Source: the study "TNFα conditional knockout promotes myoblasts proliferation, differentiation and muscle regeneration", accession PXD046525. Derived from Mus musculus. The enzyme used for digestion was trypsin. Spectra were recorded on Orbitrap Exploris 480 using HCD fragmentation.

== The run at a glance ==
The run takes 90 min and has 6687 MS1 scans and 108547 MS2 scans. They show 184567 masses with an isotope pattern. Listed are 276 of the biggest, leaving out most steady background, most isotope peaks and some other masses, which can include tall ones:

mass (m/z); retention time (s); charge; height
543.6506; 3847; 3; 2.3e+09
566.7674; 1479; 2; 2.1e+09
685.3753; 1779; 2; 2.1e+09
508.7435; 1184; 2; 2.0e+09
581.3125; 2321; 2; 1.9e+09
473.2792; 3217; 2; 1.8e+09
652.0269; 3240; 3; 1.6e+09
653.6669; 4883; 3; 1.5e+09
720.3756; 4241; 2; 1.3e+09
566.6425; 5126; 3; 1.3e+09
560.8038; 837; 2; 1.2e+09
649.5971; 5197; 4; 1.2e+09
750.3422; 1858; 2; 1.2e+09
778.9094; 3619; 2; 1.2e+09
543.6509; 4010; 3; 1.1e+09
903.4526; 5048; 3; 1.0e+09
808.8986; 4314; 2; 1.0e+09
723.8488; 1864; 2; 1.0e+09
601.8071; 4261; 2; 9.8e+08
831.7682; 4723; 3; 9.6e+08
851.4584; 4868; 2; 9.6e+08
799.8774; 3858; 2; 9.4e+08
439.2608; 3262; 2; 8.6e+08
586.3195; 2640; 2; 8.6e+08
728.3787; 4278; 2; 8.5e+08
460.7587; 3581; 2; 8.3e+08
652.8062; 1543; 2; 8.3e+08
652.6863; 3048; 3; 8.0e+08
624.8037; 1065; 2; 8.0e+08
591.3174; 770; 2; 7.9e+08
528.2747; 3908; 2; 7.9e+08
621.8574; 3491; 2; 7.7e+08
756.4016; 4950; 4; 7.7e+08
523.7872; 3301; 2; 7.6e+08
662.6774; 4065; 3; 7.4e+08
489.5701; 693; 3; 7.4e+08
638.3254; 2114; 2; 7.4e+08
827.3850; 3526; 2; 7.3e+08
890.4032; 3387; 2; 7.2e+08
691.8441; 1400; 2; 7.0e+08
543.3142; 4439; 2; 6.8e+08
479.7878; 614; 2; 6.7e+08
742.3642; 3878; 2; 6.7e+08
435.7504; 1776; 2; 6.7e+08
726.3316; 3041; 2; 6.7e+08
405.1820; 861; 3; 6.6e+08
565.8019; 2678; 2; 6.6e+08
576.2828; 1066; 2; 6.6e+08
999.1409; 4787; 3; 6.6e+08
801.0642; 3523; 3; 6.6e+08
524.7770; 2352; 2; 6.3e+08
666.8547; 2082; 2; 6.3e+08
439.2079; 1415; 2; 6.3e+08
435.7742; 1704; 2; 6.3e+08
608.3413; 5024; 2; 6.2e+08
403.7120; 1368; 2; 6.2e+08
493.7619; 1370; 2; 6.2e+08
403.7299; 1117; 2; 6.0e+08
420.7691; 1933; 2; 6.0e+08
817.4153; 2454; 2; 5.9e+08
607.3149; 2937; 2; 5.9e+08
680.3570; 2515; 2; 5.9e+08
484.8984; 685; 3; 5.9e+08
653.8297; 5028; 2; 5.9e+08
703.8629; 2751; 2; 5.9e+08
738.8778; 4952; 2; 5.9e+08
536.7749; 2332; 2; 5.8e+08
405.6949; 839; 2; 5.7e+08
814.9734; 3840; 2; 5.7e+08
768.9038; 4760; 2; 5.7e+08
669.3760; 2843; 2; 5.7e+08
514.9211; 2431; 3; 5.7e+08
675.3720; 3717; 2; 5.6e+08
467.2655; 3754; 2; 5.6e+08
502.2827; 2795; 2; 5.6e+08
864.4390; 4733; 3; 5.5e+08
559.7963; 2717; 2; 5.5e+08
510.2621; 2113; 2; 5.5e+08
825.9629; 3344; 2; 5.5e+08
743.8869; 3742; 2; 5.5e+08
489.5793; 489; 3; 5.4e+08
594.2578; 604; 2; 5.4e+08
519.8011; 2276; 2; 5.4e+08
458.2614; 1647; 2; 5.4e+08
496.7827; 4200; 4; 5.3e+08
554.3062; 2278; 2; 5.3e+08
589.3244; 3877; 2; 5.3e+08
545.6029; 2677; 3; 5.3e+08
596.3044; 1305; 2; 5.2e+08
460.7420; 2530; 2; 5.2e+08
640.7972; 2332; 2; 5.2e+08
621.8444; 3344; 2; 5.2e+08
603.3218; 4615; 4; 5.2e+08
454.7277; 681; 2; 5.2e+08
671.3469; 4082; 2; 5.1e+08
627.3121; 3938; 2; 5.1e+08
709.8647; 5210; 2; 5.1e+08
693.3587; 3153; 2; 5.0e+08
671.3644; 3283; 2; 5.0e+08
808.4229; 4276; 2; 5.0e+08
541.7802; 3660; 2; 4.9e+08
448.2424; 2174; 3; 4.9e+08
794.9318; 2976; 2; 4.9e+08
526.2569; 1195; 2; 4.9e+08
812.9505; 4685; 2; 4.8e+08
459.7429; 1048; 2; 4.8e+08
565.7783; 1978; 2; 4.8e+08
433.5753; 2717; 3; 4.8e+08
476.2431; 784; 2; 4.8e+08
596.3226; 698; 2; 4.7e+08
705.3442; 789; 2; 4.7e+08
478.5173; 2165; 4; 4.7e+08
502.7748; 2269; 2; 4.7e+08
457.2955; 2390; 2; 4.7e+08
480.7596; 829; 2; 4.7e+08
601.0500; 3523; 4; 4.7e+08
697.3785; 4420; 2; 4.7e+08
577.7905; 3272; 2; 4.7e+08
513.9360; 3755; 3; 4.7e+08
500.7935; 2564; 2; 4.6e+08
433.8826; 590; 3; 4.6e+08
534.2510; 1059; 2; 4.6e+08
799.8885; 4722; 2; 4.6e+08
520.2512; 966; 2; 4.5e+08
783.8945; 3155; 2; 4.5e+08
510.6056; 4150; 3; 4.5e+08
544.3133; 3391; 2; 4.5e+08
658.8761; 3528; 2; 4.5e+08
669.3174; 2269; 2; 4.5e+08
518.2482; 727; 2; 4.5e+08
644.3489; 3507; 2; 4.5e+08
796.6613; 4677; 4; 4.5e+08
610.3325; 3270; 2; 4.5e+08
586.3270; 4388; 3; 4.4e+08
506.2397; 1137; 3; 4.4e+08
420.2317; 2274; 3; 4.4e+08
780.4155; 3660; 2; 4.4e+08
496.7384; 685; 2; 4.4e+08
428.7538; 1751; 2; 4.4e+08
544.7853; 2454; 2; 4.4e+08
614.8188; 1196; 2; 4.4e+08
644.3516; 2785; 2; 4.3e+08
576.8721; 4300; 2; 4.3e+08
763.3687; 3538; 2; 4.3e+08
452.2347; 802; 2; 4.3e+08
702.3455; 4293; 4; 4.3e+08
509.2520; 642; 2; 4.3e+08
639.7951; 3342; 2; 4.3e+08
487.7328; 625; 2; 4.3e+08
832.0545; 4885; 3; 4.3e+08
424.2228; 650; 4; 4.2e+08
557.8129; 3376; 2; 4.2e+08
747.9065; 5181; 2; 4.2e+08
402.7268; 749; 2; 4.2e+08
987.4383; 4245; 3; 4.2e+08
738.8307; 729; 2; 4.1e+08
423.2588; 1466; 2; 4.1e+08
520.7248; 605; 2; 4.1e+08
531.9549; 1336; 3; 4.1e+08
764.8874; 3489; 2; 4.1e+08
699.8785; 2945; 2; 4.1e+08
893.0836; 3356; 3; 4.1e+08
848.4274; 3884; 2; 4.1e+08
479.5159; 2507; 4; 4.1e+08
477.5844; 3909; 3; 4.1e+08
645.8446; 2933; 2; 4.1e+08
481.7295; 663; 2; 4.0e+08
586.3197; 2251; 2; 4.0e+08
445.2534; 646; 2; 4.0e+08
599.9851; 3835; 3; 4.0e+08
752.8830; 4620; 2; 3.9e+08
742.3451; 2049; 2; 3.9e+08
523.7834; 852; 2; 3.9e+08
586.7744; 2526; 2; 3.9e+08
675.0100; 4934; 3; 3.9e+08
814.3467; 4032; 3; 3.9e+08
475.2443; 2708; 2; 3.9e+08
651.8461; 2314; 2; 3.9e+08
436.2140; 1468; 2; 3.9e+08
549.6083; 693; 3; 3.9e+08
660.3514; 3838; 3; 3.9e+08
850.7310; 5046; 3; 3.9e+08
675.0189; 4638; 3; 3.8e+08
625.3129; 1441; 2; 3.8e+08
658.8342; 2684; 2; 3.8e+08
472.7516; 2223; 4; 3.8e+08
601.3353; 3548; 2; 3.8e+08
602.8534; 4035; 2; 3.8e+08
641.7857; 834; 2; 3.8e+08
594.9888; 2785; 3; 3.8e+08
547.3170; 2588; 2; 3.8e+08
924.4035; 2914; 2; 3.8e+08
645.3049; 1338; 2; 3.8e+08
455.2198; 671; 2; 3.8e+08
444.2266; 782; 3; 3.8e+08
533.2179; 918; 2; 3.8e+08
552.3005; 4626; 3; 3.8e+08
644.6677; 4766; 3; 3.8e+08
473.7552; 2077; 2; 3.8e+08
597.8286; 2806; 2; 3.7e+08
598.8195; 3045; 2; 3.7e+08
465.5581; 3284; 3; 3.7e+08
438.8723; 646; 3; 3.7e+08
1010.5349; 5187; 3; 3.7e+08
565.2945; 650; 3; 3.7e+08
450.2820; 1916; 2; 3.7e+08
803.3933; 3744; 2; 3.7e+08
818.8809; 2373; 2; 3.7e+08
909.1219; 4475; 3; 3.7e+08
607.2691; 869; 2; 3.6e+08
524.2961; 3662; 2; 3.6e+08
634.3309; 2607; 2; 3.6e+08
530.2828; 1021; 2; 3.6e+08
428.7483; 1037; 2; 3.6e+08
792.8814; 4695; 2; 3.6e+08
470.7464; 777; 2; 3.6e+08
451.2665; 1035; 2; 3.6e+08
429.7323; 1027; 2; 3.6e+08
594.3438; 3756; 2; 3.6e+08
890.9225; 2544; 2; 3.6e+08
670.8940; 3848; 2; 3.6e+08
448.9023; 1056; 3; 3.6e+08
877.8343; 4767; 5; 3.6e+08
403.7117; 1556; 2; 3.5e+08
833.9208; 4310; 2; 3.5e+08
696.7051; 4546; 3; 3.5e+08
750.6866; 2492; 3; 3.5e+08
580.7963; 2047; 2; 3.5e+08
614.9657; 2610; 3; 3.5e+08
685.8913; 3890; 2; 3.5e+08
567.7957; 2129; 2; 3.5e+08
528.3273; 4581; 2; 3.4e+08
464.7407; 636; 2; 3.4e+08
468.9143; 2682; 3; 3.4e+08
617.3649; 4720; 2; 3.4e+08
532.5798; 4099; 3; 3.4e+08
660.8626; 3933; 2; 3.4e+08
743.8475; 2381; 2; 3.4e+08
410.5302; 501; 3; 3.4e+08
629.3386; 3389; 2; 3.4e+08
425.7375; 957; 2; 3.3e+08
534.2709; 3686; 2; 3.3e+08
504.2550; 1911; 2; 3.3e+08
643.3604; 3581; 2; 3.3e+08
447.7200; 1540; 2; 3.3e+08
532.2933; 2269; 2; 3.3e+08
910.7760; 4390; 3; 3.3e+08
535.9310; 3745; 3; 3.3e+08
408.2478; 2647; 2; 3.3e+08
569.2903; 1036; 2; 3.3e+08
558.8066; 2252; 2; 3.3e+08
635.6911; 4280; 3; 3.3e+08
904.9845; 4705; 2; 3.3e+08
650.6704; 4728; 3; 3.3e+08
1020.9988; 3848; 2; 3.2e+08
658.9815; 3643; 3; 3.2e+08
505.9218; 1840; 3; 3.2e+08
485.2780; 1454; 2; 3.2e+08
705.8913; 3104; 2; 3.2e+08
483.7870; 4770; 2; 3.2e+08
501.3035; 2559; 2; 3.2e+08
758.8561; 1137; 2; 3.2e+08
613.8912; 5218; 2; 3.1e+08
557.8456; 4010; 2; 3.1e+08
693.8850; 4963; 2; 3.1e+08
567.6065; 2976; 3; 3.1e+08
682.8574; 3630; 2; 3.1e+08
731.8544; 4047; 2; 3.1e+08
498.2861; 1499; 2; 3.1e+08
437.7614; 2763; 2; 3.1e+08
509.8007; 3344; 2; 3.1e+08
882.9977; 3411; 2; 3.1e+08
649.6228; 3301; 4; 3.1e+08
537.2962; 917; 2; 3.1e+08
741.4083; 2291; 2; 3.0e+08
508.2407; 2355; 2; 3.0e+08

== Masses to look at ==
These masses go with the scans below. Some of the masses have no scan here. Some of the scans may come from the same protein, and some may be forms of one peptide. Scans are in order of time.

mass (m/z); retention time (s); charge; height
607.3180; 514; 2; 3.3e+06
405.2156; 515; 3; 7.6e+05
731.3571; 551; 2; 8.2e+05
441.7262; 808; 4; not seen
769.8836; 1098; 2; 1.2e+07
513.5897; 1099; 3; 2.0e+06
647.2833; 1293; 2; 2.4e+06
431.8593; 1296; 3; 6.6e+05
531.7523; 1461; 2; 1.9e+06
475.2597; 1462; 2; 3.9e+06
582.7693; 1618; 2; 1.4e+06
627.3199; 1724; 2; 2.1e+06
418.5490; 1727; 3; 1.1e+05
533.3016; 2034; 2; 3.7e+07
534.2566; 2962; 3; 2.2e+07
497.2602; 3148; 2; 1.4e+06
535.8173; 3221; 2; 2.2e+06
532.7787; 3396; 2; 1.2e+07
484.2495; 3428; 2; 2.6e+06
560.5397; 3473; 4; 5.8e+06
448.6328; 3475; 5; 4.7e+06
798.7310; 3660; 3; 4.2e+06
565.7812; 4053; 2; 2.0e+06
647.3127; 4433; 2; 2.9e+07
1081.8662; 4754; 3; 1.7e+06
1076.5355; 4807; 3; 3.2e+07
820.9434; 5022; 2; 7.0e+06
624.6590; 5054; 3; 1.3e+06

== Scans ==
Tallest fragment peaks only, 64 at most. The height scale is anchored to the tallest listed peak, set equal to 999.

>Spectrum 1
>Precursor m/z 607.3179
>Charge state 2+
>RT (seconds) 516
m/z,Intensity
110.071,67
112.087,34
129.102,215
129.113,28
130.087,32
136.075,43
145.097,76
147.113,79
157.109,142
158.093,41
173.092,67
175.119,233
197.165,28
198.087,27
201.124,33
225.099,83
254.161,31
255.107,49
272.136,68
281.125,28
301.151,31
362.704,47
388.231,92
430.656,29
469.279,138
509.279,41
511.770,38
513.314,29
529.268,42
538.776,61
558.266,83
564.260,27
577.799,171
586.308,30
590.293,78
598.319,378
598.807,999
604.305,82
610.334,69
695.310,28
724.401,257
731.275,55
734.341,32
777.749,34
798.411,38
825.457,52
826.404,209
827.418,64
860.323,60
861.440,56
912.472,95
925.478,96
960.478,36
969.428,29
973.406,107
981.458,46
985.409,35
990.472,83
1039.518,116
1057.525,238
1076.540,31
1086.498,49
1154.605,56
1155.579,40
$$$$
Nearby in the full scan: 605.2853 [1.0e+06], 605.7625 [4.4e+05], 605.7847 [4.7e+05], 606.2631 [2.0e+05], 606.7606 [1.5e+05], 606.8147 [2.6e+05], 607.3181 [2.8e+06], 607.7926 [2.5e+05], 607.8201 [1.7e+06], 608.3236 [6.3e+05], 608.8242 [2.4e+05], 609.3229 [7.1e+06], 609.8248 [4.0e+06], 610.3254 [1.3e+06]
Top candidate: RPLNESEVNR
Confidence in the match: 99%
Protein: Kinesin-1 heavy chain (Kif5b, Q61768)
Fragment assignments: 112.087 = imm R-NH3, 129.113 = a1, 157.109 = y1-H2O, 158.093 = y1-NH3, 175.119 = y1, 254.161 = b2, 272.136 = y2-NH3, 388.231 = y3, 529.268 = y9²⁺, 598.319 = prec-H2O²⁺, 598.807 = prec-NH3²⁺, 604.305 = y5, 610.334 = b5, 798.411 = a7, 826.404 = b7, 925.478 = b8, 960.478 = y8, 1039.518 = b9, 1057.525 = y9

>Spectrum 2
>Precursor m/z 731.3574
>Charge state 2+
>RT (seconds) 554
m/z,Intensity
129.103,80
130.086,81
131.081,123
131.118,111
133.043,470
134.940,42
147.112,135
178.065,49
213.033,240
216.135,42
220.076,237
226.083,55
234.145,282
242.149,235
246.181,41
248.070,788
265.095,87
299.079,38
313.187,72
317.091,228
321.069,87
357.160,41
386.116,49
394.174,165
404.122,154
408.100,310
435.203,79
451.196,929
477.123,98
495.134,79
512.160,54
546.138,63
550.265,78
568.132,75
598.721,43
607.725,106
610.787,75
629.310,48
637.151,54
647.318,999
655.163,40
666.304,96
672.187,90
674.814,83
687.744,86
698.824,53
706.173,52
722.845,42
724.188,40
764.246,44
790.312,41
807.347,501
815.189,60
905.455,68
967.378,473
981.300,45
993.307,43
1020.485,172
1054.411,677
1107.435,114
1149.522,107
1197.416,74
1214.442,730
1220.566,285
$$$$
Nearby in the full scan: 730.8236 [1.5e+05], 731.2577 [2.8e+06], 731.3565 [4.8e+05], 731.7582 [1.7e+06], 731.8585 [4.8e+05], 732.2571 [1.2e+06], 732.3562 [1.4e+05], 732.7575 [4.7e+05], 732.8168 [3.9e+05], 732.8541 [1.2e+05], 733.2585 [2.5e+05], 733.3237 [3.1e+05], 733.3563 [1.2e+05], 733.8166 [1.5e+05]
Top candidate: LQAEN[+0.9840]DASKEEVK
Confidence in the match: 90%
Protein: Kinesin-1 heavy chain (Kif5b, Q61768)
Fragment assignments: 129.103 = y1-H2O, 130.086 = y1-NH3, 147.112 = y1, 242.149 = b2, 246.181 = y2, 313.187 = b3, 610.787 = y11²⁺, 666.304 = y12-NH3²⁺, 674.814 = y12²⁺, 722.845 = prec-NH3²⁺, 905.455 = y8, 1020.485 = y9, 1149.522 = y10, 1220.566 = y11

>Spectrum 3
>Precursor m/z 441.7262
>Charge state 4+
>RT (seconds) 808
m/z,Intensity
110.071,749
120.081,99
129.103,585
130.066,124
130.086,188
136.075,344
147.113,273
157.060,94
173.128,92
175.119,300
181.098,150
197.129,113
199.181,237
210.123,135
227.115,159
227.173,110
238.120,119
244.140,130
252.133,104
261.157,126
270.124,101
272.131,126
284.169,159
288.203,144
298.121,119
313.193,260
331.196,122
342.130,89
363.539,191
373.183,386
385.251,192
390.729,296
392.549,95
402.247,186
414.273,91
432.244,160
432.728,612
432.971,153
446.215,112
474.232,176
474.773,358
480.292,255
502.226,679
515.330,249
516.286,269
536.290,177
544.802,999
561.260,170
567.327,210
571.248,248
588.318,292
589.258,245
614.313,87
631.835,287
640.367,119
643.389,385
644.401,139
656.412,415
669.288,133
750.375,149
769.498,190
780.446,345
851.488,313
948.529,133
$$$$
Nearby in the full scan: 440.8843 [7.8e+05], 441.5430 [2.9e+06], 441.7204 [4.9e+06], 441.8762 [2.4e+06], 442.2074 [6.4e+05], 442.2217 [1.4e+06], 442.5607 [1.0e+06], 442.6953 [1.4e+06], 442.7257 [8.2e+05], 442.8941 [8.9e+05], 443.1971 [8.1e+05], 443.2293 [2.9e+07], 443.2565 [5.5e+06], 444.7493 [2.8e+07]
Top candidate: SREESSGT[-18.0106]PAHQLNLR
Confidence in the match: 90%
Protein: Fermitin family homolog 2 (Fermt2, Q8CIB5)
Fragment assignments: 110.071 = imm H, 175.119 = y1, 181.098 = internal T[-18.0106]P, 227.115 = b2-NH3, 238.120 = internal GT[-18.0106]P, 244.140 = b2, 252.133 = internal T[-18.0106]PA, 288.203 = y2, 363.539 = y10³⁺, 373.183 = b3, 390.729 = y6²⁺, 392.549 = y11³⁺, 402.247 = y3, 474.232 = a4, 474.773 = y8²⁺, 502.226 = b4, 515.330 = y4, 516.286 = y9²⁺, 536.290 = y10-NH3²⁺, 544.802 = y10²⁺, 561.260 = a5, 571.248 = b5-H2O, 588.318 = y11²⁺, 589.258 = b5, 631.835 = y12²⁺, 643.389 = y5, 780.446 = y6, 851.488 = y7

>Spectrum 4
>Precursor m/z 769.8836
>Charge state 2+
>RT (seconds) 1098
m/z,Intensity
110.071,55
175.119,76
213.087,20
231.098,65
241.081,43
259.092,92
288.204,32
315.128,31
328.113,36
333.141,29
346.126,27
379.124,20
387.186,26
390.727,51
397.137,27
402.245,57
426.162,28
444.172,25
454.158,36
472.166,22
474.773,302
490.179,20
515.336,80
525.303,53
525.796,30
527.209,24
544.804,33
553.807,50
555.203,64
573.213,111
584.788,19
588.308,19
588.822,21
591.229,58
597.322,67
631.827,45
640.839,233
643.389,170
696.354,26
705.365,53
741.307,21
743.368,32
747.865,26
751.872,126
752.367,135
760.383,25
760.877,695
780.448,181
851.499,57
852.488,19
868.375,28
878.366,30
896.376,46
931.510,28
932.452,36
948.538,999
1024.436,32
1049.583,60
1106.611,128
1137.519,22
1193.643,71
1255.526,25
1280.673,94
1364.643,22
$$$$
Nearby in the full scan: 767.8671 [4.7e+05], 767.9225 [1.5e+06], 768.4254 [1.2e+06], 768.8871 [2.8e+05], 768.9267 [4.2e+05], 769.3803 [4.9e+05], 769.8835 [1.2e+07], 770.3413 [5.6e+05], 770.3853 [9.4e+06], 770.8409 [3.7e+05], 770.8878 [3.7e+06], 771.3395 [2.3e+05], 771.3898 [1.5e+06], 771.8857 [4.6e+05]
Relative to scan 3, the neutral mass is about 225.12 Da lighter. Shared peaks include that scan's y1, y2, y3, y4, y5, y6 and y8²⁺.
Top candidate: EESSGTPAHQLNLR
Confidence in the match: 99%
Protein: Fermitin family homolog 2 (Fermt2, Q8CIB5)
Fragment assignments: 110.071 = imm H, 175.119 = y1, 231.098 = a2, 241.081 = b2-H2O, 259.092 = b2, 288.204 = y2, 328.113 = b3-H2O, 333.141 = internal SSGT, 346.126 = b3, 402.245 = y3, 472.166 = b5-H2O, 474.773 = y8²⁺, 490.179 = b5, 515.336 = y4, 525.303 = y9²⁺, 544.804 = y10-H2O²⁺, 553.807 = y10²⁺, 573.213 = b6-H2O, 591.229 = b6, 597.322 = y11²⁺, 631.827 = y12-H2O²⁺, 640.839 = y12²⁺, 643.389 = y5, 696.354 = y13-H2O²⁺, 705.365 = y13²⁺, 741.307 = b8-H2O, 760.877 = prec-H2O²⁺, 780.448 = y6, 868.375 = a9, 878.366 = b9-H2O, 896.376 = b9, 931.510 = y8-NH3, 948.538 = y8, 1024.436 = b10, 1049.583 = y9, 1106.611 = y10, 1137.519 = b11, 1193.643 = y11, 1280.673 = y12, 1364.643 = b13

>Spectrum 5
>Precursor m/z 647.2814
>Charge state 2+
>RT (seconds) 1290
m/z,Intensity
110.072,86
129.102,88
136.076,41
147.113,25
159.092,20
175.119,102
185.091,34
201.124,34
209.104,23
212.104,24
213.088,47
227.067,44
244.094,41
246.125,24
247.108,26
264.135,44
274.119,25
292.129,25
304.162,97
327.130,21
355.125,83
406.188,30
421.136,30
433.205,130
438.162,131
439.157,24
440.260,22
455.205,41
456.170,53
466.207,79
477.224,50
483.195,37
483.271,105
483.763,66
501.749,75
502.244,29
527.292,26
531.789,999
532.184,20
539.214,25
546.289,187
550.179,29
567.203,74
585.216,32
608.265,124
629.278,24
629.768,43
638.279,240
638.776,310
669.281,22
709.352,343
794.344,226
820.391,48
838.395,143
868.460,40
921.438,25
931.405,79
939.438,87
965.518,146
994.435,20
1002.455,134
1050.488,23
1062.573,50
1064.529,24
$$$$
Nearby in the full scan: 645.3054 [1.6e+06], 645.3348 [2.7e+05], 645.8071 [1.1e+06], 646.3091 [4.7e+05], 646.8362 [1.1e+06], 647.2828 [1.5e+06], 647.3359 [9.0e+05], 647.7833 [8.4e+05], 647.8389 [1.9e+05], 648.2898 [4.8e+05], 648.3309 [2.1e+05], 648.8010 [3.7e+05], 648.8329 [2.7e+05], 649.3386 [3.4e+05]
Top candidate: QYAHWMAAC[+57.0215]R
Confidence in the match: 90%
Protein: Fermitin family homolog 2 (Fermt2, Q8CIB5)
Fragment assignments: 110.072 = imm H, 136.076 = imm Y, 159.092 = imm W, 175.119 = y1, 264.135 = a2, 274.119 = b2-H2O, 292.129 = b2, 406.188 = y3, 466.207 = y7²⁺, 477.224 = y4, 483.195 = b4-NH3, 608.265 = y5, 638.279 = prec-H2O²⁺, 638.776 = prec-NH3²⁺, 669.281 = b5-NH3, 794.344 = y6, 931.405 = y7, 1002.455 = y8
Likely also present: ETPPGGNLSPAPR/2 at m/z 646.84, with 440.260 = y4, 527.292 = y5, 868.460 = y9, 965.518 = y10, 1062.573 = y11

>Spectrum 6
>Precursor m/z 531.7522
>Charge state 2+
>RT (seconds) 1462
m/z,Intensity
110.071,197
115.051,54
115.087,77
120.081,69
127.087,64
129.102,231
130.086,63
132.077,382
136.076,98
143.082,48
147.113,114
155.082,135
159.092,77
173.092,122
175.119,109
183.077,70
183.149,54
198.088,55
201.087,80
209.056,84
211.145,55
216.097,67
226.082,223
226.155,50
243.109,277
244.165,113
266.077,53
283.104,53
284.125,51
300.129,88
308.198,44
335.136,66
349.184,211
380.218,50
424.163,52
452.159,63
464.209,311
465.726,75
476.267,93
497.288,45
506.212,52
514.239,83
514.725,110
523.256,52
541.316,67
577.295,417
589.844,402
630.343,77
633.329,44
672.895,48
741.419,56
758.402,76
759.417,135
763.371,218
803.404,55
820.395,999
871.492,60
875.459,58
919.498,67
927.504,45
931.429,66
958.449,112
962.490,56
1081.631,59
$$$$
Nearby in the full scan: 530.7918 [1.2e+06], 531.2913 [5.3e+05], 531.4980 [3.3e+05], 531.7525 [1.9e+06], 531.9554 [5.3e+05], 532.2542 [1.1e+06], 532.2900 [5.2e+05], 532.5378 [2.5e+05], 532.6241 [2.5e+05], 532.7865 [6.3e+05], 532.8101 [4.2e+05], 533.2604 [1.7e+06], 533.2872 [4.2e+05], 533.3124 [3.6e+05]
Top candidate: NQGWLDSSR
Confidence in the match: 99%
Protein: Fermitin family homolog 2 (Fermt2, Q8CIB5)
Fragment assignments: 159.092 = imm W, 175.119 = y1, 226.082 = b2-NH3, 243.109 = b2, 283.104 = b3-NH3, 300.129 = b3, 349.184 = y3, 464.209 = y4, 465.726 = y8-H2O²⁺, 577.295 = y5, 763.371 = y6, 820.395 = y7, 931.429 = y8-NH3

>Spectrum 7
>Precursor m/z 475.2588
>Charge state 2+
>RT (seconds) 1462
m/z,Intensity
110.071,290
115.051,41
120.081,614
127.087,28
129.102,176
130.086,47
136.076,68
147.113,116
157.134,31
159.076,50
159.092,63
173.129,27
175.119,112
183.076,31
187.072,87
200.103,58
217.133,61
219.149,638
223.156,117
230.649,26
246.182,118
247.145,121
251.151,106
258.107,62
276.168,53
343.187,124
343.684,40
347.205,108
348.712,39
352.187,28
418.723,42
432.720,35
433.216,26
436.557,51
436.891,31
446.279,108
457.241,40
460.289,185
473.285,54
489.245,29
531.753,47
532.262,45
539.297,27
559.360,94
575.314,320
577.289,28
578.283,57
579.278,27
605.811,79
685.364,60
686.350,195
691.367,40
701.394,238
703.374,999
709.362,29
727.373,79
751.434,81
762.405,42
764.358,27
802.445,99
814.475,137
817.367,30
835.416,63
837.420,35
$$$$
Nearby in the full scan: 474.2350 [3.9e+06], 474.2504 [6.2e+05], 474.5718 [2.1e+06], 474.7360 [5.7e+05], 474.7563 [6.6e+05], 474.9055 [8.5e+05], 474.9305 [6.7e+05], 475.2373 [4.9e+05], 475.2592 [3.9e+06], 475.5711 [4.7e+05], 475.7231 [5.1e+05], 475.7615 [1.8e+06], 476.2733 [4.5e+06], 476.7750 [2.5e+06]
Top candidate: FVQDLATR
Confidence in the match: 99%
Protein: Kinesin-1 heavy chain (Kif5b, Q61768)
Fragment assignments: 120.081 = imm F, 175.119 = y1, 219.149 = a2, 230.649 = y4²⁺, 247.145 = b2, 276.168 = y2, 343.187 = y6-H2O²⁺, 347.205 = y3, 352.187 = y6²⁺, 460.289 = y4, 575.314 = y5, 685.364 = y6-H2O, 686.350 = y6-NH3, 703.374 = y6, 802.445 = y7

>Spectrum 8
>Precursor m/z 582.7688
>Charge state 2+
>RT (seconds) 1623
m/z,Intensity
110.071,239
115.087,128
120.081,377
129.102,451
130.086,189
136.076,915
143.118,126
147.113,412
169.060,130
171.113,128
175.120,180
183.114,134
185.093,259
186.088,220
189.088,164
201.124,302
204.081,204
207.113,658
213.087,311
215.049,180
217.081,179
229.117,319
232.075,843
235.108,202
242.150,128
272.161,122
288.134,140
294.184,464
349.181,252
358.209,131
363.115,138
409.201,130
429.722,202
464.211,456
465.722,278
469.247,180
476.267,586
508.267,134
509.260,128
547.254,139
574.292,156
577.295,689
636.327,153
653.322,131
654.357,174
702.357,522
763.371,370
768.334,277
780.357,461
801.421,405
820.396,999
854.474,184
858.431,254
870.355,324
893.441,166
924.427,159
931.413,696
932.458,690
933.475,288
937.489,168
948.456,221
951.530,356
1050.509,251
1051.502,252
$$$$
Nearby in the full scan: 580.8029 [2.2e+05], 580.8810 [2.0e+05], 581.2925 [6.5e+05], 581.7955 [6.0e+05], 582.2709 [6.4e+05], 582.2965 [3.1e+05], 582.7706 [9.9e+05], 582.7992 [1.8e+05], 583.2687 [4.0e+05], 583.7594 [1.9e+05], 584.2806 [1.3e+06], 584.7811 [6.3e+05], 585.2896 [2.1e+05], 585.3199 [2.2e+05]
Compared with scan 6, the neutral mass is about 102.03 Da heavier. Shared peaks include scan 6's y1, y3, y4, y5, y6 and y7.
Top candidate: TN[+0.9840]QGWLDSSR
Confidence in the match: 98%
Protein: Fermitin family homolog 2 (Fermt2, Q8CIB5)
Fragment assignments: 175.120 = y1, 189.088 = a2, 217.081 = b2, 349.181 = y3, 464.211 = y4, 465.722 = y8-H2O²⁺, 577.295 = y5, 763.371 = y6, 820.396 = y7, 948.456 = y8

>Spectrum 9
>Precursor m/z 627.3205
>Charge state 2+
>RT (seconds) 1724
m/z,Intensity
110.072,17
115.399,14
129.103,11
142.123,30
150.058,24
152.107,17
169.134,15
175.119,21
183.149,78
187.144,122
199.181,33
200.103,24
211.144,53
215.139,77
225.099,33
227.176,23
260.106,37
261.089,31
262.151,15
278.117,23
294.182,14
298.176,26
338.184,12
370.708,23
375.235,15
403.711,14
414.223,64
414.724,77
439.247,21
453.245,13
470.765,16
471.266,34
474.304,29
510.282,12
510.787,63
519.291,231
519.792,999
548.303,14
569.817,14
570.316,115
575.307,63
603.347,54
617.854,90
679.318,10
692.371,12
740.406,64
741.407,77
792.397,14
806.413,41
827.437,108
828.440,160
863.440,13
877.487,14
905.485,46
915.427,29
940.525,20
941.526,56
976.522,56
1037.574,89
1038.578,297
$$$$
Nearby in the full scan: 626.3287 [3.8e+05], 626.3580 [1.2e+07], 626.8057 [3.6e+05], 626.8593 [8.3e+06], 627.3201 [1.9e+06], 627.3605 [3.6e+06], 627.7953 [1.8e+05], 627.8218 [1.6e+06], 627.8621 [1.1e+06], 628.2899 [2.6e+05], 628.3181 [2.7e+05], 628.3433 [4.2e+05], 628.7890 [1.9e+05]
Top candidate: ILEAHQNVAQM
Confidence in the match: 85%
Other contenders: anything else (15%)
Protein: Fermitin family homolog 2 (Fermt2, Q8CIB5)
Fragment assignments: 110.072 = imm H, 150.058 = y1, 199.181 = a2, 227.176 = b2, 260.106 = y2-H2O, 261.089 = y2-NH3, 278.117 = y2, 403.711 = b7²⁺, 453.245 = b8²⁺, 692.371 = b6, 806.413 = b7, 877.487 = a8, 905.485 = b8, 976.522 = b9

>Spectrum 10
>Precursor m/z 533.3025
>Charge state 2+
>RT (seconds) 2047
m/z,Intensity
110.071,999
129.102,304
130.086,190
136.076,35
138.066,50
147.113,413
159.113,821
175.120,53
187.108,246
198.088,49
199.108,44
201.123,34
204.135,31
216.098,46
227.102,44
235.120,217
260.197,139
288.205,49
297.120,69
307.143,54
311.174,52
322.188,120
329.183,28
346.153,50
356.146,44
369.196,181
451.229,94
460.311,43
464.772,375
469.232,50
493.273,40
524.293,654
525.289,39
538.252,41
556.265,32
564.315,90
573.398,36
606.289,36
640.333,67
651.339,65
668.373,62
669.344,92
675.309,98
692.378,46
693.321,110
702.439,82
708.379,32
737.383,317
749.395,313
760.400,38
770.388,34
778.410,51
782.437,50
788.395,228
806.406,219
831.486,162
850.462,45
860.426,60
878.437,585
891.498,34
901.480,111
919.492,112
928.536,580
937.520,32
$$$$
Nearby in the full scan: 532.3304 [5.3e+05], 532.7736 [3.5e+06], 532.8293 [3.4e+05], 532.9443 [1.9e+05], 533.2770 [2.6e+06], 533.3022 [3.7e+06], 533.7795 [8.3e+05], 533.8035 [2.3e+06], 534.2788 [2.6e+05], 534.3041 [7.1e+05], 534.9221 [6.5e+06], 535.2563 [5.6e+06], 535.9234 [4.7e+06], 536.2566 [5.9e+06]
Top candidate: HPEELSLLK
Confidence in the match: 99%
Protein: Fermitin family homolog 2 (Fermt2, Q8CIB5)
Fragment assignments: 110.071 = imm H, 129.102 = y1-H2O, 130.086 = y1-NH3, 147.113 = y1, 199.108 = internal PE-CO, 201.123 = internal LS, 227.102 = internal PE, 235.120 = b2, 260.197 = y2, 346.153 = b3-H2O, 356.146 = internal PEE, 460.311 = y4, 464.772 = y8²⁺, 469.232 = internal PEEL, 524.293 = prec-H2O²⁺, 556.265 = internal PEELS, 573.398 = y5, 606.289 = b5, 669.344 = internal PEELSL, 675.309 = b6-H2O, 693.321 = b6, 702.439 = y6, 778.410 = a7, 788.395 = b7-H2O, 806.406 = b7, 831.486 = y7, 891.498 = a8, 901.480 = b8-H2O, 919.492 = b8, 928.536 = y8

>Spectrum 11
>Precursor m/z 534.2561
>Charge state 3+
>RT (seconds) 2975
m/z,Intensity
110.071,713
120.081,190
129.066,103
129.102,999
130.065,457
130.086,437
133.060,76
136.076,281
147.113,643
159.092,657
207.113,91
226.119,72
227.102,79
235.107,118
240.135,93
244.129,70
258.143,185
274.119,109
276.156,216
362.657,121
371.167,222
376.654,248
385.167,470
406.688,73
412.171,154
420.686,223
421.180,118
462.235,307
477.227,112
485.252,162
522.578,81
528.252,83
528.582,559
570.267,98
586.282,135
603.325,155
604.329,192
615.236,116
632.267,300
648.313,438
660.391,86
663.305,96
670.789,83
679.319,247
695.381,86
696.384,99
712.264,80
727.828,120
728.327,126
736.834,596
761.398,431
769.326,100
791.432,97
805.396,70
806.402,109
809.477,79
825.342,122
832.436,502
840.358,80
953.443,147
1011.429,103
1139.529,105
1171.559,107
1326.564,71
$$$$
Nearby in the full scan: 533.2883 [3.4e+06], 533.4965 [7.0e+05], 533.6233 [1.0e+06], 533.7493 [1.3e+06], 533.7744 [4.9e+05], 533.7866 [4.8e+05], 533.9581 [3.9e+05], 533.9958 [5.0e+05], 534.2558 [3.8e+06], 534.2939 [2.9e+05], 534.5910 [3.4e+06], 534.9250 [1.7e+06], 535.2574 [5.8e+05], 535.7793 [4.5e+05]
Top candidate: KDWSDHALWWEK
Confidence in the match: 99%
Protein: Fermitin family homolog 2 (Fermt2, Q8CIB5)
Fragment assignments: 110.071 = imm H, 129.102 = y1-H2O, 130.086 = y1-NH3, 147.113 = y1, 159.092 = imm W, 226.119 = b2-H2O, 227.102 = b2-NH3, 244.129 = b2, 258.143 = y2-H2O, 274.119 = internal WS, 276.156 = y2, 376.654 = b6-NH3²⁺, 385.167 = b6²⁺, 412.171 = b7-NH3²⁺, 420.686 = b7²⁺, 462.235 = y3, 477.227 = b8²⁺, 485.252 = y7²⁺, 528.252 = prec-H2O³⁺, 528.582 = prec-NH3³⁺, 570.267 = b9²⁺, 586.282 = y9²⁺, 615.236 = b5-NH3, 632.267 = b5, 648.313 = y4, 663.305 = b10²⁺, 679.319 = y10²⁺, 727.828 = b11²⁺, 728.327 = y11-NH3²⁺, 736.834 = y11²⁺, 761.398 = y5, 769.326 = b6, 832.436 = y6, 840.358 = b7, 953.443 = b8, 1139.529 = b9, 1171.559 = y9

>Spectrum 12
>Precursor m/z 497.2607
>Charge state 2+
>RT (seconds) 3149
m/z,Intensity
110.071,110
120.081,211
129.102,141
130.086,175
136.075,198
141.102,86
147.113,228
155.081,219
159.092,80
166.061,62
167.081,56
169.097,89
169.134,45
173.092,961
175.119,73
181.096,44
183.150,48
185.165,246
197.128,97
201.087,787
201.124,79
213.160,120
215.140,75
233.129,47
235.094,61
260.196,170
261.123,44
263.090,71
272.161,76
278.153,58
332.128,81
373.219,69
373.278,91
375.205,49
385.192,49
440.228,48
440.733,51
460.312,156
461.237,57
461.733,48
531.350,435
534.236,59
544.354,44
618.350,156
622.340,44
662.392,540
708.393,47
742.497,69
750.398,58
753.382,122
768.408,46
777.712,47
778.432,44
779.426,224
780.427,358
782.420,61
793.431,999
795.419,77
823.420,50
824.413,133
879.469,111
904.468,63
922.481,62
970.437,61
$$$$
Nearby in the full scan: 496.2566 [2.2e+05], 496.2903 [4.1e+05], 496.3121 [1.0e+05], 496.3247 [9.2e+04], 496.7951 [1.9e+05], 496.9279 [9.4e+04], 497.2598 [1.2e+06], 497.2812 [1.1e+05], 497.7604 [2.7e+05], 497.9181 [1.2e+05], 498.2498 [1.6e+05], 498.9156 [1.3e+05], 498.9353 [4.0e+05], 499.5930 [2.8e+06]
Top candidate: AEMMASLLK
Confidence in the match: 99%
Protein: Kinesin-1 heavy chain (Kif5b, Q61768)
Fragment assignments: 129.102 = y1-H2O, 130.086 = y1-NH3, 147.113 = y1, 173.092 = a2, 201.087 = b2, 201.124 = internal SL, 235.094 = internal MM-CO, 260.196 = y2, 263.090 = internal MM, 272.161 = internal ASL, 332.128 = b3, 373.278 = y3, 460.312 = y4, 531.350 = y5, 662.392 = y6, 793.431 = y7, 904.468 = y8-H2O, 922.481 = y8

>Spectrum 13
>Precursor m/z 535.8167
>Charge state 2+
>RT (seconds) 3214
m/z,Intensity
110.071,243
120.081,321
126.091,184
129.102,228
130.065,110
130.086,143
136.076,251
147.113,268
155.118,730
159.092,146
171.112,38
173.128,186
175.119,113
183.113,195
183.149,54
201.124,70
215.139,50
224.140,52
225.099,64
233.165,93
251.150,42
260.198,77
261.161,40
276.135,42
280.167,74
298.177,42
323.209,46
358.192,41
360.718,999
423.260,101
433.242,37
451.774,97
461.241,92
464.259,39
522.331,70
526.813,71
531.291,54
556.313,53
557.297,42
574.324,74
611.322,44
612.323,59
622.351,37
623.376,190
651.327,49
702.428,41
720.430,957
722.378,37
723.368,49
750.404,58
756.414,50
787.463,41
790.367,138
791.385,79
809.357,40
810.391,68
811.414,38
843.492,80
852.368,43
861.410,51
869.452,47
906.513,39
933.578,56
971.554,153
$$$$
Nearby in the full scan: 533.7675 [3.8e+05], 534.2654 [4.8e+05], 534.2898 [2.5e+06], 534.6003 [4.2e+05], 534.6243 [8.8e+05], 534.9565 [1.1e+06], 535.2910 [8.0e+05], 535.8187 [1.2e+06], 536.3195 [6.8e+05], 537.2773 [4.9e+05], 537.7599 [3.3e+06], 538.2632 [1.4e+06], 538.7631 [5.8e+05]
Top candidate: HSIFLINVK
Confidence in the match: 20%
Other contenders: TVPNGLDILK isolated at M+1 (10%); anything else (70%)
Another sequence also explains some of the peaks.
Protein: Kinesin-1 heavy chain (Kif5b, Q61768), if the peptide is right
Fragment assignments (first sequence): 110.071 = imm H, 120.081 = imm F, 129.102 = y1-H2O, 130.086 = y1-NH3, 147.113 = y1, 225.099 = b2, 526.813 = prec-H2O²⁺, 906.513 = b8-H2O, 933.578 = y8

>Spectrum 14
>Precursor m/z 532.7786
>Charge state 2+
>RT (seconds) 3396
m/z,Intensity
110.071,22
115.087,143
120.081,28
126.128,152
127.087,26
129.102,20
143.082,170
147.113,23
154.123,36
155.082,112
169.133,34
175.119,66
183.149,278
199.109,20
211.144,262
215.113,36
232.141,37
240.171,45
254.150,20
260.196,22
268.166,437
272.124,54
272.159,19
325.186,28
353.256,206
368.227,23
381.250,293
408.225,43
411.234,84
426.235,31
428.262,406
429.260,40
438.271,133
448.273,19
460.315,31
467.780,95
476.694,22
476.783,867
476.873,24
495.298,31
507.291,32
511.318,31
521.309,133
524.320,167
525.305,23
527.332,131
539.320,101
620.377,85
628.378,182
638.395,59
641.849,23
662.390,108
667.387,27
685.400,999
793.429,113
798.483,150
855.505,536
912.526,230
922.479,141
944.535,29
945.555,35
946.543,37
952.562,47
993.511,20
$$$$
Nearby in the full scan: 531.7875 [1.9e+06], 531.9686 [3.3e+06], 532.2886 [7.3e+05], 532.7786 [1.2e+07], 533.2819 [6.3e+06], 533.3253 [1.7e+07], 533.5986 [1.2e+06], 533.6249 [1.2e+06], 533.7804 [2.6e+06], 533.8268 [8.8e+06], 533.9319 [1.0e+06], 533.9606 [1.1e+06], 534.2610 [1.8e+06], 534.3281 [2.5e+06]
Compared with scan 12, the neutral mass is about 71.04 Da heavier. Recurring here: scan 12's y1, y2, y4, y6, y7 and y8. Shifted by that mass: scan 12's b2 to 272.124 (b3 here).
Top candidate: AAEMMASLLK
Confidence in the match: 90%
Protein: Kinesin-1 heavy chain (Kif5b, Q61768)
Fragment assignments: 115.087 = a2, 129.102 = y1-H2O, 143.082 = b2, 147.113 = y1, 260.196 = y2, 272.124 = b3, 460.315 = y4, 662.390 = y6, 793.429 = y7, 922.479 = y8, 993.511 = y9

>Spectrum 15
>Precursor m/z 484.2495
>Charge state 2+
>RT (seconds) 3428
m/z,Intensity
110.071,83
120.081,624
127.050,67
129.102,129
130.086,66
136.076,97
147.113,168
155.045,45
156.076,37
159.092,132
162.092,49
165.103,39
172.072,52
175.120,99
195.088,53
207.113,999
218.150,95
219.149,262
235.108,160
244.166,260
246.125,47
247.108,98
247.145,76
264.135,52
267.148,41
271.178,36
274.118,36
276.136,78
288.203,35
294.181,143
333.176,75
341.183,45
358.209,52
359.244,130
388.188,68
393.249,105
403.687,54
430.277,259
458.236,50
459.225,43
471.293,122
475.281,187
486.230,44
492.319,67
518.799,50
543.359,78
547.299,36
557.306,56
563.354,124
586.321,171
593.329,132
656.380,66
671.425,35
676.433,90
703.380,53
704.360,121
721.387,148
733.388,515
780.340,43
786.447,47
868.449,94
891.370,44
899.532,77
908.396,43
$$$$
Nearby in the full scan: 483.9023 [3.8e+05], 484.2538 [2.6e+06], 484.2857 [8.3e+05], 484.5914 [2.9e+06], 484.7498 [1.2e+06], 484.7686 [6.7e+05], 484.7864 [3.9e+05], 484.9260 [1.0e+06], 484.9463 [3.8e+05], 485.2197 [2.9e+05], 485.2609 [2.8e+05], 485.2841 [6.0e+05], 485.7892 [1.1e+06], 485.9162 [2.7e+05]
Top candidate: SFFDLNPK
Confidence in the match: 99%
Protein: Fermitin family homolog 2 (Fermt2, Q8CIB5)
Fragment assignments: 120.081 = imm F, 129.102 = y1-H2O, 130.086 = y1-NH3, 147.113 = y1, 207.113 = a2, 235.108 = b2, 244.166 = y2, 341.183 = y3-NH3, 358.209 = y3, 471.293 = y4, 586.321 = y5, 733.388 = y6

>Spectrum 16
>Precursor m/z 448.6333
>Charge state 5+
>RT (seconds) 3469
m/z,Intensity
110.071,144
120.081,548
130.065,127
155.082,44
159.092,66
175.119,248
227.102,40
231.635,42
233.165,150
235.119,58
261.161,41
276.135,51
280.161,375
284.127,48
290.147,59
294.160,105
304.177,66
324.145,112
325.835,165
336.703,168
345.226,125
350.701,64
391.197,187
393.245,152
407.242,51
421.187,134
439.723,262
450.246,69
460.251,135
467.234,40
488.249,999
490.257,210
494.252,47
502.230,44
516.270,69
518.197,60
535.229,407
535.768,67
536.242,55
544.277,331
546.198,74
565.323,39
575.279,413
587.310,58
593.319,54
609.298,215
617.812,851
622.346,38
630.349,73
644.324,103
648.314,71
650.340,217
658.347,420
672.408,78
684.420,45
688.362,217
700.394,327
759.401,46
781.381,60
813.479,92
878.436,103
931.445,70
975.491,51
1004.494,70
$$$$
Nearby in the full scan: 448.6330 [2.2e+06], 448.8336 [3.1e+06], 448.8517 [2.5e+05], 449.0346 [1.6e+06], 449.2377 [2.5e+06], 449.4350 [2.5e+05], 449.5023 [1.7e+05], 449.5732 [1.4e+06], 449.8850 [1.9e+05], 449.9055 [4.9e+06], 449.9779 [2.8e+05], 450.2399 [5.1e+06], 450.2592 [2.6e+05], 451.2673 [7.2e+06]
Top candidate: WHLGVGPEGAFLPPHQGFHR
Confidence in the match: 99%
Protein: Arylsulfatase A (Arsa, P50428)
Fragment assignments: 110.071 = imm H, 120.081 = imm F, 159.092 = imm W, 175.119 = y1, 276.135 = internal GAF, 284.127 = internal GPE, 324.145 = b2, 325.835 = y8³⁺, 391.197 = y6²⁺, 407.242 = internal HLGV, 439.723 = y7²⁺, 467.234 = b9²⁺, 488.249 = y8²⁺, 494.252 = b4, 502.230 = internal PEGAF, 516.270 = y4, 565.323 = a5, 593.319 = b5, 622.346 = a6, 644.324 = y5, 650.340 = b6, 781.381 = y6, 878.436 = y7, 975.491 = y8, 1004.494 = b10

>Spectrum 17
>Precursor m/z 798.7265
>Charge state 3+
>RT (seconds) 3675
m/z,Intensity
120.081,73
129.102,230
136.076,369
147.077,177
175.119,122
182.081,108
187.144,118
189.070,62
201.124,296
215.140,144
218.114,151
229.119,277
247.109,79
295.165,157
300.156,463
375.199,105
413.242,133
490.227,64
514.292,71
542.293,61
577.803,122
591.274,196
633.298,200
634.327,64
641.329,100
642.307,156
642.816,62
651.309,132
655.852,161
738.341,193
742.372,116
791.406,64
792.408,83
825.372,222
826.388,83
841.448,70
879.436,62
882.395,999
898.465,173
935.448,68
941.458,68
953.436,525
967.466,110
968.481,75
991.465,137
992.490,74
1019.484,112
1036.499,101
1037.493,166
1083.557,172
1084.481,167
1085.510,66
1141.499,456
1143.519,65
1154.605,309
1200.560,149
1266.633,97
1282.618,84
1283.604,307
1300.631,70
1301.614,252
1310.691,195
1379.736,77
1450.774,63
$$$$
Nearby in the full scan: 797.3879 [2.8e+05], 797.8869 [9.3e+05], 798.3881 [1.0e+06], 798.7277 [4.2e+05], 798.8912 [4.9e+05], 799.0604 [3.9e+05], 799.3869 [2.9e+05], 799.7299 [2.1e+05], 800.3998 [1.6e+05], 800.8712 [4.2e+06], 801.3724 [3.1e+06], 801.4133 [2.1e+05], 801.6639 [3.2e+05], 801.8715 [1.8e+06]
Top candidate: DIAITSDKPAAAVGMAGSFTDAER
Confidence in the match: 99%
Protein: Kinesin-1 heavy chain (Kif5b, Q61768)
Fragment assignments: 120.081 = imm F, 175.119 = y1, 187.144 = internal IT-CO, 189.070 = internal GM, 201.124 = a2, 215.140 = internal IT, 229.119 = b2, 300.156 = b3, 375.199 = y3, 413.242 = b4, 490.227 = y4, 514.292 = b5, 542.293 = b11²⁺, 577.803 = b12²⁺, 591.274 = y5, 655.852 = b14²⁺, 738.341 = y6, 825.372 = y7, 882.395 = y8, 953.436 = y9, 991.465 = y20²⁺, 1037.493 = b22-NH3²⁺, 1083.557 = b11, 1084.481 = y10, 1141.499 = y11, 1154.605 = b12, 1310.691 = b14

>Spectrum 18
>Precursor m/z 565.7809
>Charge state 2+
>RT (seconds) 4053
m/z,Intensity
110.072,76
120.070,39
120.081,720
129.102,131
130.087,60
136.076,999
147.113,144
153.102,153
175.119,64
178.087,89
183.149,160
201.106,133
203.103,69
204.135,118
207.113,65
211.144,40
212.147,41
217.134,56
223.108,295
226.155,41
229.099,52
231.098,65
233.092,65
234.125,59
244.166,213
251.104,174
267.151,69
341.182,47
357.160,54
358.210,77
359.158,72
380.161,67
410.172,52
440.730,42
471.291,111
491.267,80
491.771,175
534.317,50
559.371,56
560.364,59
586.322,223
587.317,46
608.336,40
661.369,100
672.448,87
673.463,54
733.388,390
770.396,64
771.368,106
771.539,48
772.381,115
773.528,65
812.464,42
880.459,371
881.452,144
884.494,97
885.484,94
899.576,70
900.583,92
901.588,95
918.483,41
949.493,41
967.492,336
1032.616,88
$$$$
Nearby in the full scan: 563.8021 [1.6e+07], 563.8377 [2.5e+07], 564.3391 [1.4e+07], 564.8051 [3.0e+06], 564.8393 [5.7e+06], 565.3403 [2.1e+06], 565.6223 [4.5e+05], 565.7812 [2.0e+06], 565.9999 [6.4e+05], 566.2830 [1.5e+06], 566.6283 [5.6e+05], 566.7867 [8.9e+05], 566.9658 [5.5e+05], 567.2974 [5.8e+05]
Relative to scan 15, this peptide measures about 163.06 Da heavier. Shared peaks include that scan's y1, y2, y3, y4, y5 and y6.
Top candidate: YSFFDLNPK
Confidence in the match: 99%
Protein: Fermitin family homolog 2 (Fermt2, Q8CIB5)
Fragment assignments: 120.081 = imm F, 129.102 = y1-H2O, 130.087 = y1-NH3, 136.076 = imm Y, 147.113 = y1, 223.108 = a2, 226.155 = y2-H2O, 233.092 = b2-H2O, 244.166 = y2, 251.104 = b2, 341.182 = y3-NH3, 358.210 = y3, 380.161 = b3-H2O, 410.172 = internal FFD, 440.730 = y7²⁺, 471.291 = y4, 586.322 = y5, 733.388 = y6, 880.459 = y7, 967.492 = y8

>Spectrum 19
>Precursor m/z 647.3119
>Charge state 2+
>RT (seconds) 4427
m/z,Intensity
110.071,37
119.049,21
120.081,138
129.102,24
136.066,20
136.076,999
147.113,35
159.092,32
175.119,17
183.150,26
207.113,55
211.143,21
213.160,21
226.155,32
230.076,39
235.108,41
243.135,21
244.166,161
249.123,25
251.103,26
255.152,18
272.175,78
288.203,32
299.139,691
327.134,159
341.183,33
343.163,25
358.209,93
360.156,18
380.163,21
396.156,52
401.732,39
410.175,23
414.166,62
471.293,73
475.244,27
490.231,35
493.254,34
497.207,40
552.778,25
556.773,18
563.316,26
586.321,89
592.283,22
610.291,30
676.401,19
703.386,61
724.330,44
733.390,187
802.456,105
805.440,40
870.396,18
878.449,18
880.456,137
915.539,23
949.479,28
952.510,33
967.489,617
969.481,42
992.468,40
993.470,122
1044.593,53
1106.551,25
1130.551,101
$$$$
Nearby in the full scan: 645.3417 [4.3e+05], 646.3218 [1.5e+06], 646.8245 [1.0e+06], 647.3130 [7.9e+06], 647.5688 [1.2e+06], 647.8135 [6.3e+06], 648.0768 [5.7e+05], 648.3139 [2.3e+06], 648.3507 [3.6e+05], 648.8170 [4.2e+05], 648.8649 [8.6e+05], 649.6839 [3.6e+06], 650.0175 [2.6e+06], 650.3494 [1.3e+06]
Compared with scan 18, the neutral mass is about 163.06 Da heavier. Recurring here: that scan's y1, y2, y3, y4, y5, y6, y7 and y8. Shifted by that mass: that scan's b2 to 414.166 (b3 here).
Top candidate: YYSFFDLNPK
Confidence in the match: 99%
Protein: Fermitin family homolog 2 (Fermt2, Q8CIB5)
Fragment assignments: 120.081 = imm F, 129.102 = y1-H2O, 136.076 = imm Y, 147.113 = y1, 207.113 = internal SF-CO, 226.155 = y2-H2O, 235.108 = internal SF, 244.166 = y2, 251.103 = internal YS, 299.139 = a2, 327.134 = b2, 341.183 = y3-NH3, 343.163 = internal DLN, 358.209 = y3, 396.156 = b3-H2O, 414.166 = b3, 471.293 = y4, 475.244 = y8-H2O²⁺, 490.231 = internal FDLN, 497.207 = internal SFFD, 556.773 = y9-H2O²⁺, 586.321 = y5, 733.390 = y6, 880.456 = y7, 949.479 = y8-H2O, 967.489 = y8, 1130.551 = y9

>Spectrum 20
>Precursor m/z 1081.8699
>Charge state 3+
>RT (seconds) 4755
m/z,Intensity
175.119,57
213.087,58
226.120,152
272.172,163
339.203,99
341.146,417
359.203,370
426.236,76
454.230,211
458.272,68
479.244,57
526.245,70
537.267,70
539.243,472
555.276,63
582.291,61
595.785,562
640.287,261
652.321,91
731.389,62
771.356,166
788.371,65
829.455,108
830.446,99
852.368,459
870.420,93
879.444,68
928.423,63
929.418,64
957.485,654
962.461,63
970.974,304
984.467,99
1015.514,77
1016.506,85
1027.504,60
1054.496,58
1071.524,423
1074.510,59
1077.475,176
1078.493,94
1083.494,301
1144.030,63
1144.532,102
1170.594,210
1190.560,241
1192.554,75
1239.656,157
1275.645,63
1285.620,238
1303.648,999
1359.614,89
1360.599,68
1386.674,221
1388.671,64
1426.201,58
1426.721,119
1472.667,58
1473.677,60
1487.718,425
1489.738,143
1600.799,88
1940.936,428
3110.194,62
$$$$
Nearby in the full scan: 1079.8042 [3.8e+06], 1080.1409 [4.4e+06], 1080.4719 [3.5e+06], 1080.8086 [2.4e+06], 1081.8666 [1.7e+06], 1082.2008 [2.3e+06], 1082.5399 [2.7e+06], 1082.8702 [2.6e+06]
Top candidate: M[+15.9949]QHLNPDPQLIPDQITTDVNPEC[+57.0215]LVSPR
Confidence in the match: 99%
Protein: Fermitin family homolog 2 (Fermt2, Q8CIB5)
Fragment assignments: 175.119 = y1, 213.087 = internal PD, 226.120 = internal PQ, 272.172 = y2, 339.203 = internal PQL, 341.146 = internal DPQ, 359.203 = y3, 454.230 = internal DPQL, 458.272 = y4, 479.244 = y8²⁺, 526.245 = b4, 539.243 = b9²⁺, 555.276 = internal PDQIT, 595.785 = b10²⁺, 640.287 = b5, 652.321 = b11²⁺, 731.389 = y6, 788.371 = b7-CH4SO, 852.368 = b7, 870.420 = b15-NH3²⁺, 957.485 = y8, 962.461 = y17-NH3²⁺, 970.974 = y17²⁺, 1054.496 = y9-NH3, 1071.524 = y9, 1077.475 = b9, 1170.594 = y10, 1190.560 = b10, 1239.656 = b11-CH4SO, 1275.645 = a11, 1285.620 = y11, 1303.648 = b11, 1386.674 = y12, 1487.718 = y13, 1600.799 = y14, 1940.936 = y17

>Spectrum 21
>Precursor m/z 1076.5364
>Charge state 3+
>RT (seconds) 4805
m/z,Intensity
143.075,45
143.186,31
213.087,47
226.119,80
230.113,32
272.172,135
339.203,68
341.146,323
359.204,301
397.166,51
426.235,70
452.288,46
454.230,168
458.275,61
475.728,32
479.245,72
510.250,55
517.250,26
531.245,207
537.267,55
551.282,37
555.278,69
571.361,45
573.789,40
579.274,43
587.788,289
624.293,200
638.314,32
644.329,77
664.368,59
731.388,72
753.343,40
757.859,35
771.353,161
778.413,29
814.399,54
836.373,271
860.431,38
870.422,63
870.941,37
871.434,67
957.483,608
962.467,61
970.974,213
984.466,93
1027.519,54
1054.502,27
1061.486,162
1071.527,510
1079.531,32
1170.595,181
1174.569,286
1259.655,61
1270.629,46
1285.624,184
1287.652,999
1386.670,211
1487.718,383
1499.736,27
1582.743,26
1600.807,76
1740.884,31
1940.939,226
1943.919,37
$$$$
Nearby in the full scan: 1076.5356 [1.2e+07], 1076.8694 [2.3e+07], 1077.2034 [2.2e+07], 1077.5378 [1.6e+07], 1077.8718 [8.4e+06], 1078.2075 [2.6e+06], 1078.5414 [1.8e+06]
Relative to scan 20, this peptide measures about 16.00 Da lighter. Recurring here: that scan's y9, y10, y11, y12, y13, y14, y17 and y17²⁺. Moved by the same mass, divided by the ion's charge: that scan's b4 to 510.250, b5 to 624.293, b7 to 836.373, b9 to 1061.486, b9²⁺ to 531.245.
Top candidate: MQHLNPDPQLIPDQITTDVNPEC[+57.0215]LVSPR
Confidence in the match: 99%
Protein: Fermitin family homolog 2 (Fermt2, Q8CIB5)
Fragment assignments: 213.087 = internal PD, 226.119 = internal PQ, 272.172 = y2, 339.203 = internal PQL, 341.146 = internal DPQ, 359.204 = y3, 397.166 = b3, 452.288 = internal PQLI, 454.230 = internal DPQL, 458.275 = y4, 479.245 = y8²⁺, 510.250 = b4, 531.245 = b9²⁺, 551.282 = internal PDPQL, 555.278 = internal PDQIT, 571.361 = y5, 579.274 = b10-NH3²⁺, 587.788 = b10²⁺, 624.293 = b5, 644.329 = b11²⁺, 664.368 = internal PDPQLI, 731.388 = y6, 814.399 = b14²⁺, 836.373 = b7, 860.431 = y7, 870.941 = b15²⁺, 957.483 = y8, 962.467 = y17-NH3²⁺, 970.974 = y17²⁺, 1027.519 = y18²⁺, 1054.502 = y9-NH3, 1061.486 = b9, 1071.527 = y9, 1170.595 = y10, 1174.569 = b10, 1259.655 = a11, 1270.629 = b11-NH3, 1285.624 = y11, 1287.652 = b11, 1386.670 = y12, 1487.718 = y13, 1499.736 = b13, 1600.807 = y14, 1740.884 = b15, 1940.939 = y17

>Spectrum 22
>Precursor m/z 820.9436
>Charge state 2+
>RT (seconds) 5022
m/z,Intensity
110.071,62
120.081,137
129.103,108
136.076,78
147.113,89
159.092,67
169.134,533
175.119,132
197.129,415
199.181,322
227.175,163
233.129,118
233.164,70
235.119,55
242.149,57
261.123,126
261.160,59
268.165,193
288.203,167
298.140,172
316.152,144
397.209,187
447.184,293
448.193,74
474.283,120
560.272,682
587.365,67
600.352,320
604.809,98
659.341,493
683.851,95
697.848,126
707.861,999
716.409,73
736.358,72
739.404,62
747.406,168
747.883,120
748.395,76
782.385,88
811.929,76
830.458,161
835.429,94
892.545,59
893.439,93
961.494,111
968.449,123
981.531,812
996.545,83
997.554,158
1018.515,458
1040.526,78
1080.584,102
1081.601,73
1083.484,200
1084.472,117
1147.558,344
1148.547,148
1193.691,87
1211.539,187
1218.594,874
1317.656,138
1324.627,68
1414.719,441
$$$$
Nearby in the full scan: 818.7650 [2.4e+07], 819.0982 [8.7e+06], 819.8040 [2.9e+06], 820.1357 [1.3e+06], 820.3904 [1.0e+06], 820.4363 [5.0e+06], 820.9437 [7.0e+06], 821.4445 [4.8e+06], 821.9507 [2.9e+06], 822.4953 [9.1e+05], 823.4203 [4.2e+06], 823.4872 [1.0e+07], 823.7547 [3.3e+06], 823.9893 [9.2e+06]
Top candidate: LIPVAEGMNEIWLR
Confidence in the match: 99%
Protein: Fermitin family homolog 2 (Fermt2, Q8CIB5)
Fragment assignments: 159.092 = imm W, 169.134 = internal PV-CO, 175.119 = y1, 197.129 = internal PV, 199.181 = a2, 227.175 = b2, 268.165 = internal PVA, 288.203 = y2, 397.209 = internal PVAE, 474.283 = y3, 587.365 = y4, 659.341 = y11²⁺, 707.861 = y12²⁺, 716.409 = y5, 830.458 = y6, 961.494 = y7, 1018.515 = y8, 1147.558 = y9, 1218.594 = y10, 1317.656 = y11, 1414.719 = y12

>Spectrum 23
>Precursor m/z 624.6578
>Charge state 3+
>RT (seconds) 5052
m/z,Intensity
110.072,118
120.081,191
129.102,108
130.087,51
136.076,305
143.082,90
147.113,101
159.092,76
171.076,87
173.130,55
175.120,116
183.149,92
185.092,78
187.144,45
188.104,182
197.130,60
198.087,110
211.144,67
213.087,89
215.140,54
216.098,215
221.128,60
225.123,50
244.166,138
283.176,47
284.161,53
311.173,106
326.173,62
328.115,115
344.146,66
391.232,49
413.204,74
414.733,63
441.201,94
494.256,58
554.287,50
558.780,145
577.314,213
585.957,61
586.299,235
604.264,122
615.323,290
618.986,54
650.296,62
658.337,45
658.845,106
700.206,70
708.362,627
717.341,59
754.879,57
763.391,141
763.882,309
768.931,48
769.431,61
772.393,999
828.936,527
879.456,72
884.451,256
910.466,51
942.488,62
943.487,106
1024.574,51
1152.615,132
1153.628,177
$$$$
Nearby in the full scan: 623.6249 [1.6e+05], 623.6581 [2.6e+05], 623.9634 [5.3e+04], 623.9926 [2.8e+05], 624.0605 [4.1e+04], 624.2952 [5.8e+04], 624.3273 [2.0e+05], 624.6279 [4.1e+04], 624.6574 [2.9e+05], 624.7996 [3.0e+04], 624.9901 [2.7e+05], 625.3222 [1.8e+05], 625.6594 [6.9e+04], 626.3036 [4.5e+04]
Top candidate: NTIQWLENELNRWR
Confidence in the match: 99%
Protein: Kinesin-1 heavy chain (Kif5b, Q61768)
Fragment assignments: 159.092 = imm W, 175.120 = y1, 187.144 = internal TI-CO, 188.104 = a2, 197.130 = internal TI-H2O, 198.087 = b2-H2O, 215.140 = internal TI, 216.098 = b2, 311.173 = b3-H2O, 494.256 = y7²⁺, 558.780 = y8²⁺, 615.323 = y9²⁺, 618.986 = prec-NH3³⁺, 708.362 = y10²⁺, 763.391 = y11-H2O²⁺, 763.882 = y11-NH3²⁺, 772.393 = y11²⁺, 828.936 = y12²⁺, 879.456 = y13²⁺

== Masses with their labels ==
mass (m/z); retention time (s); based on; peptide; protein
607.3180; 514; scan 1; RPLNESEVNR; Kif5b
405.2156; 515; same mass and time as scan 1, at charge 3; RPLNESEVNR; Kif5b
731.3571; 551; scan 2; LQAEN[+0.9840]DASKEEVK; Kif5b
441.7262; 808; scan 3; SREESSGT[-18.0106]PAHQLNLR; Fermt2
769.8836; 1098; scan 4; EESSGTPAHQLNLR; Fermt2
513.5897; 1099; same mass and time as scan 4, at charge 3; EESSGTPAHQLNLR; Fermt2
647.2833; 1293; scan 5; QYAHWMAAC[+57.0215]R; Fermt2
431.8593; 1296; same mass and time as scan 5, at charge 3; QYAHWMAAC[+57.0215]R; Fermt2
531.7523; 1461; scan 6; NQGWLDSSR; Fermt2
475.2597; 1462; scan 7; FVQDLATR; Kif5b
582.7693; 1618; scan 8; TN[+0.9840]QGWLDSSR; Fermt2
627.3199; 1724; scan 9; ILEAHQNVAQM; Fermt2
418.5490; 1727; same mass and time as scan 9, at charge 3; ILEAHQNVAQM; Fermt2
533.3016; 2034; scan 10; HPEELSLLK; Fermt2
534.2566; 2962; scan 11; KDWSDHALWWEK; Fermt2
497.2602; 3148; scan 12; AEMMASLLK; Kif5b
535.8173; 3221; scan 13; HSIFLINVK (only a guess); Kif5b, if the peptide is right
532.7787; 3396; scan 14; AAEMMASLLK; Kif5b
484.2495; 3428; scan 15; SFFDLNPK; Fermt2
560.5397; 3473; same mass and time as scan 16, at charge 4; WHLGVGPEGAFLPPHQGFHR; Arsa
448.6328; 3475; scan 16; WHLGVGPEGAFLPPHQGFHR; Arsa
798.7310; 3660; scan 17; DIAITSDKPAAAVGMAGSFTDAER; Kif5b
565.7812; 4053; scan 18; YSFFDLNPK; Fermt2
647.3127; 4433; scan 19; YYSFFDLNPK; Fermt2
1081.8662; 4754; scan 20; M[+15.9949]QHLNPDPQLIPDQITTDVNPEC[+57.0215]LVSPR; Fermt2
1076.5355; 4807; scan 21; MQHLNPDPQLIPDQITTDVNPEC[+57.0215]LVSPR; Fermt2
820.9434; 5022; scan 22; LIPVAEGMNEIWLR; Fermt2
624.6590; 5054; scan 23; NTIQWLENELNRWR; Kif5b

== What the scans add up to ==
- Scans 1, 2, 7, 12, 14, 17 and 23: 7 peptides of Kinesin-1 heavy chain (Kif5b, Q61768). These scans cover residues 16-25, 356-369, 395-418, 477-489, 551-560 and 803-810 of its 963 residues. Scan 13 may belong here too.
- Scans 3, 4, 5, 6, 8, 9, 10, 11, 15, 18, 19, 20, 21 and 22: 13 peptides of Fermitin family homolog 2 (Fermt2, Q8CIB5). These scans cover residues 56-67, 134-142, 248-257, 276-285, 409-424, 444-457, 463-472, 498-525 and 539-549 of its 680 residues.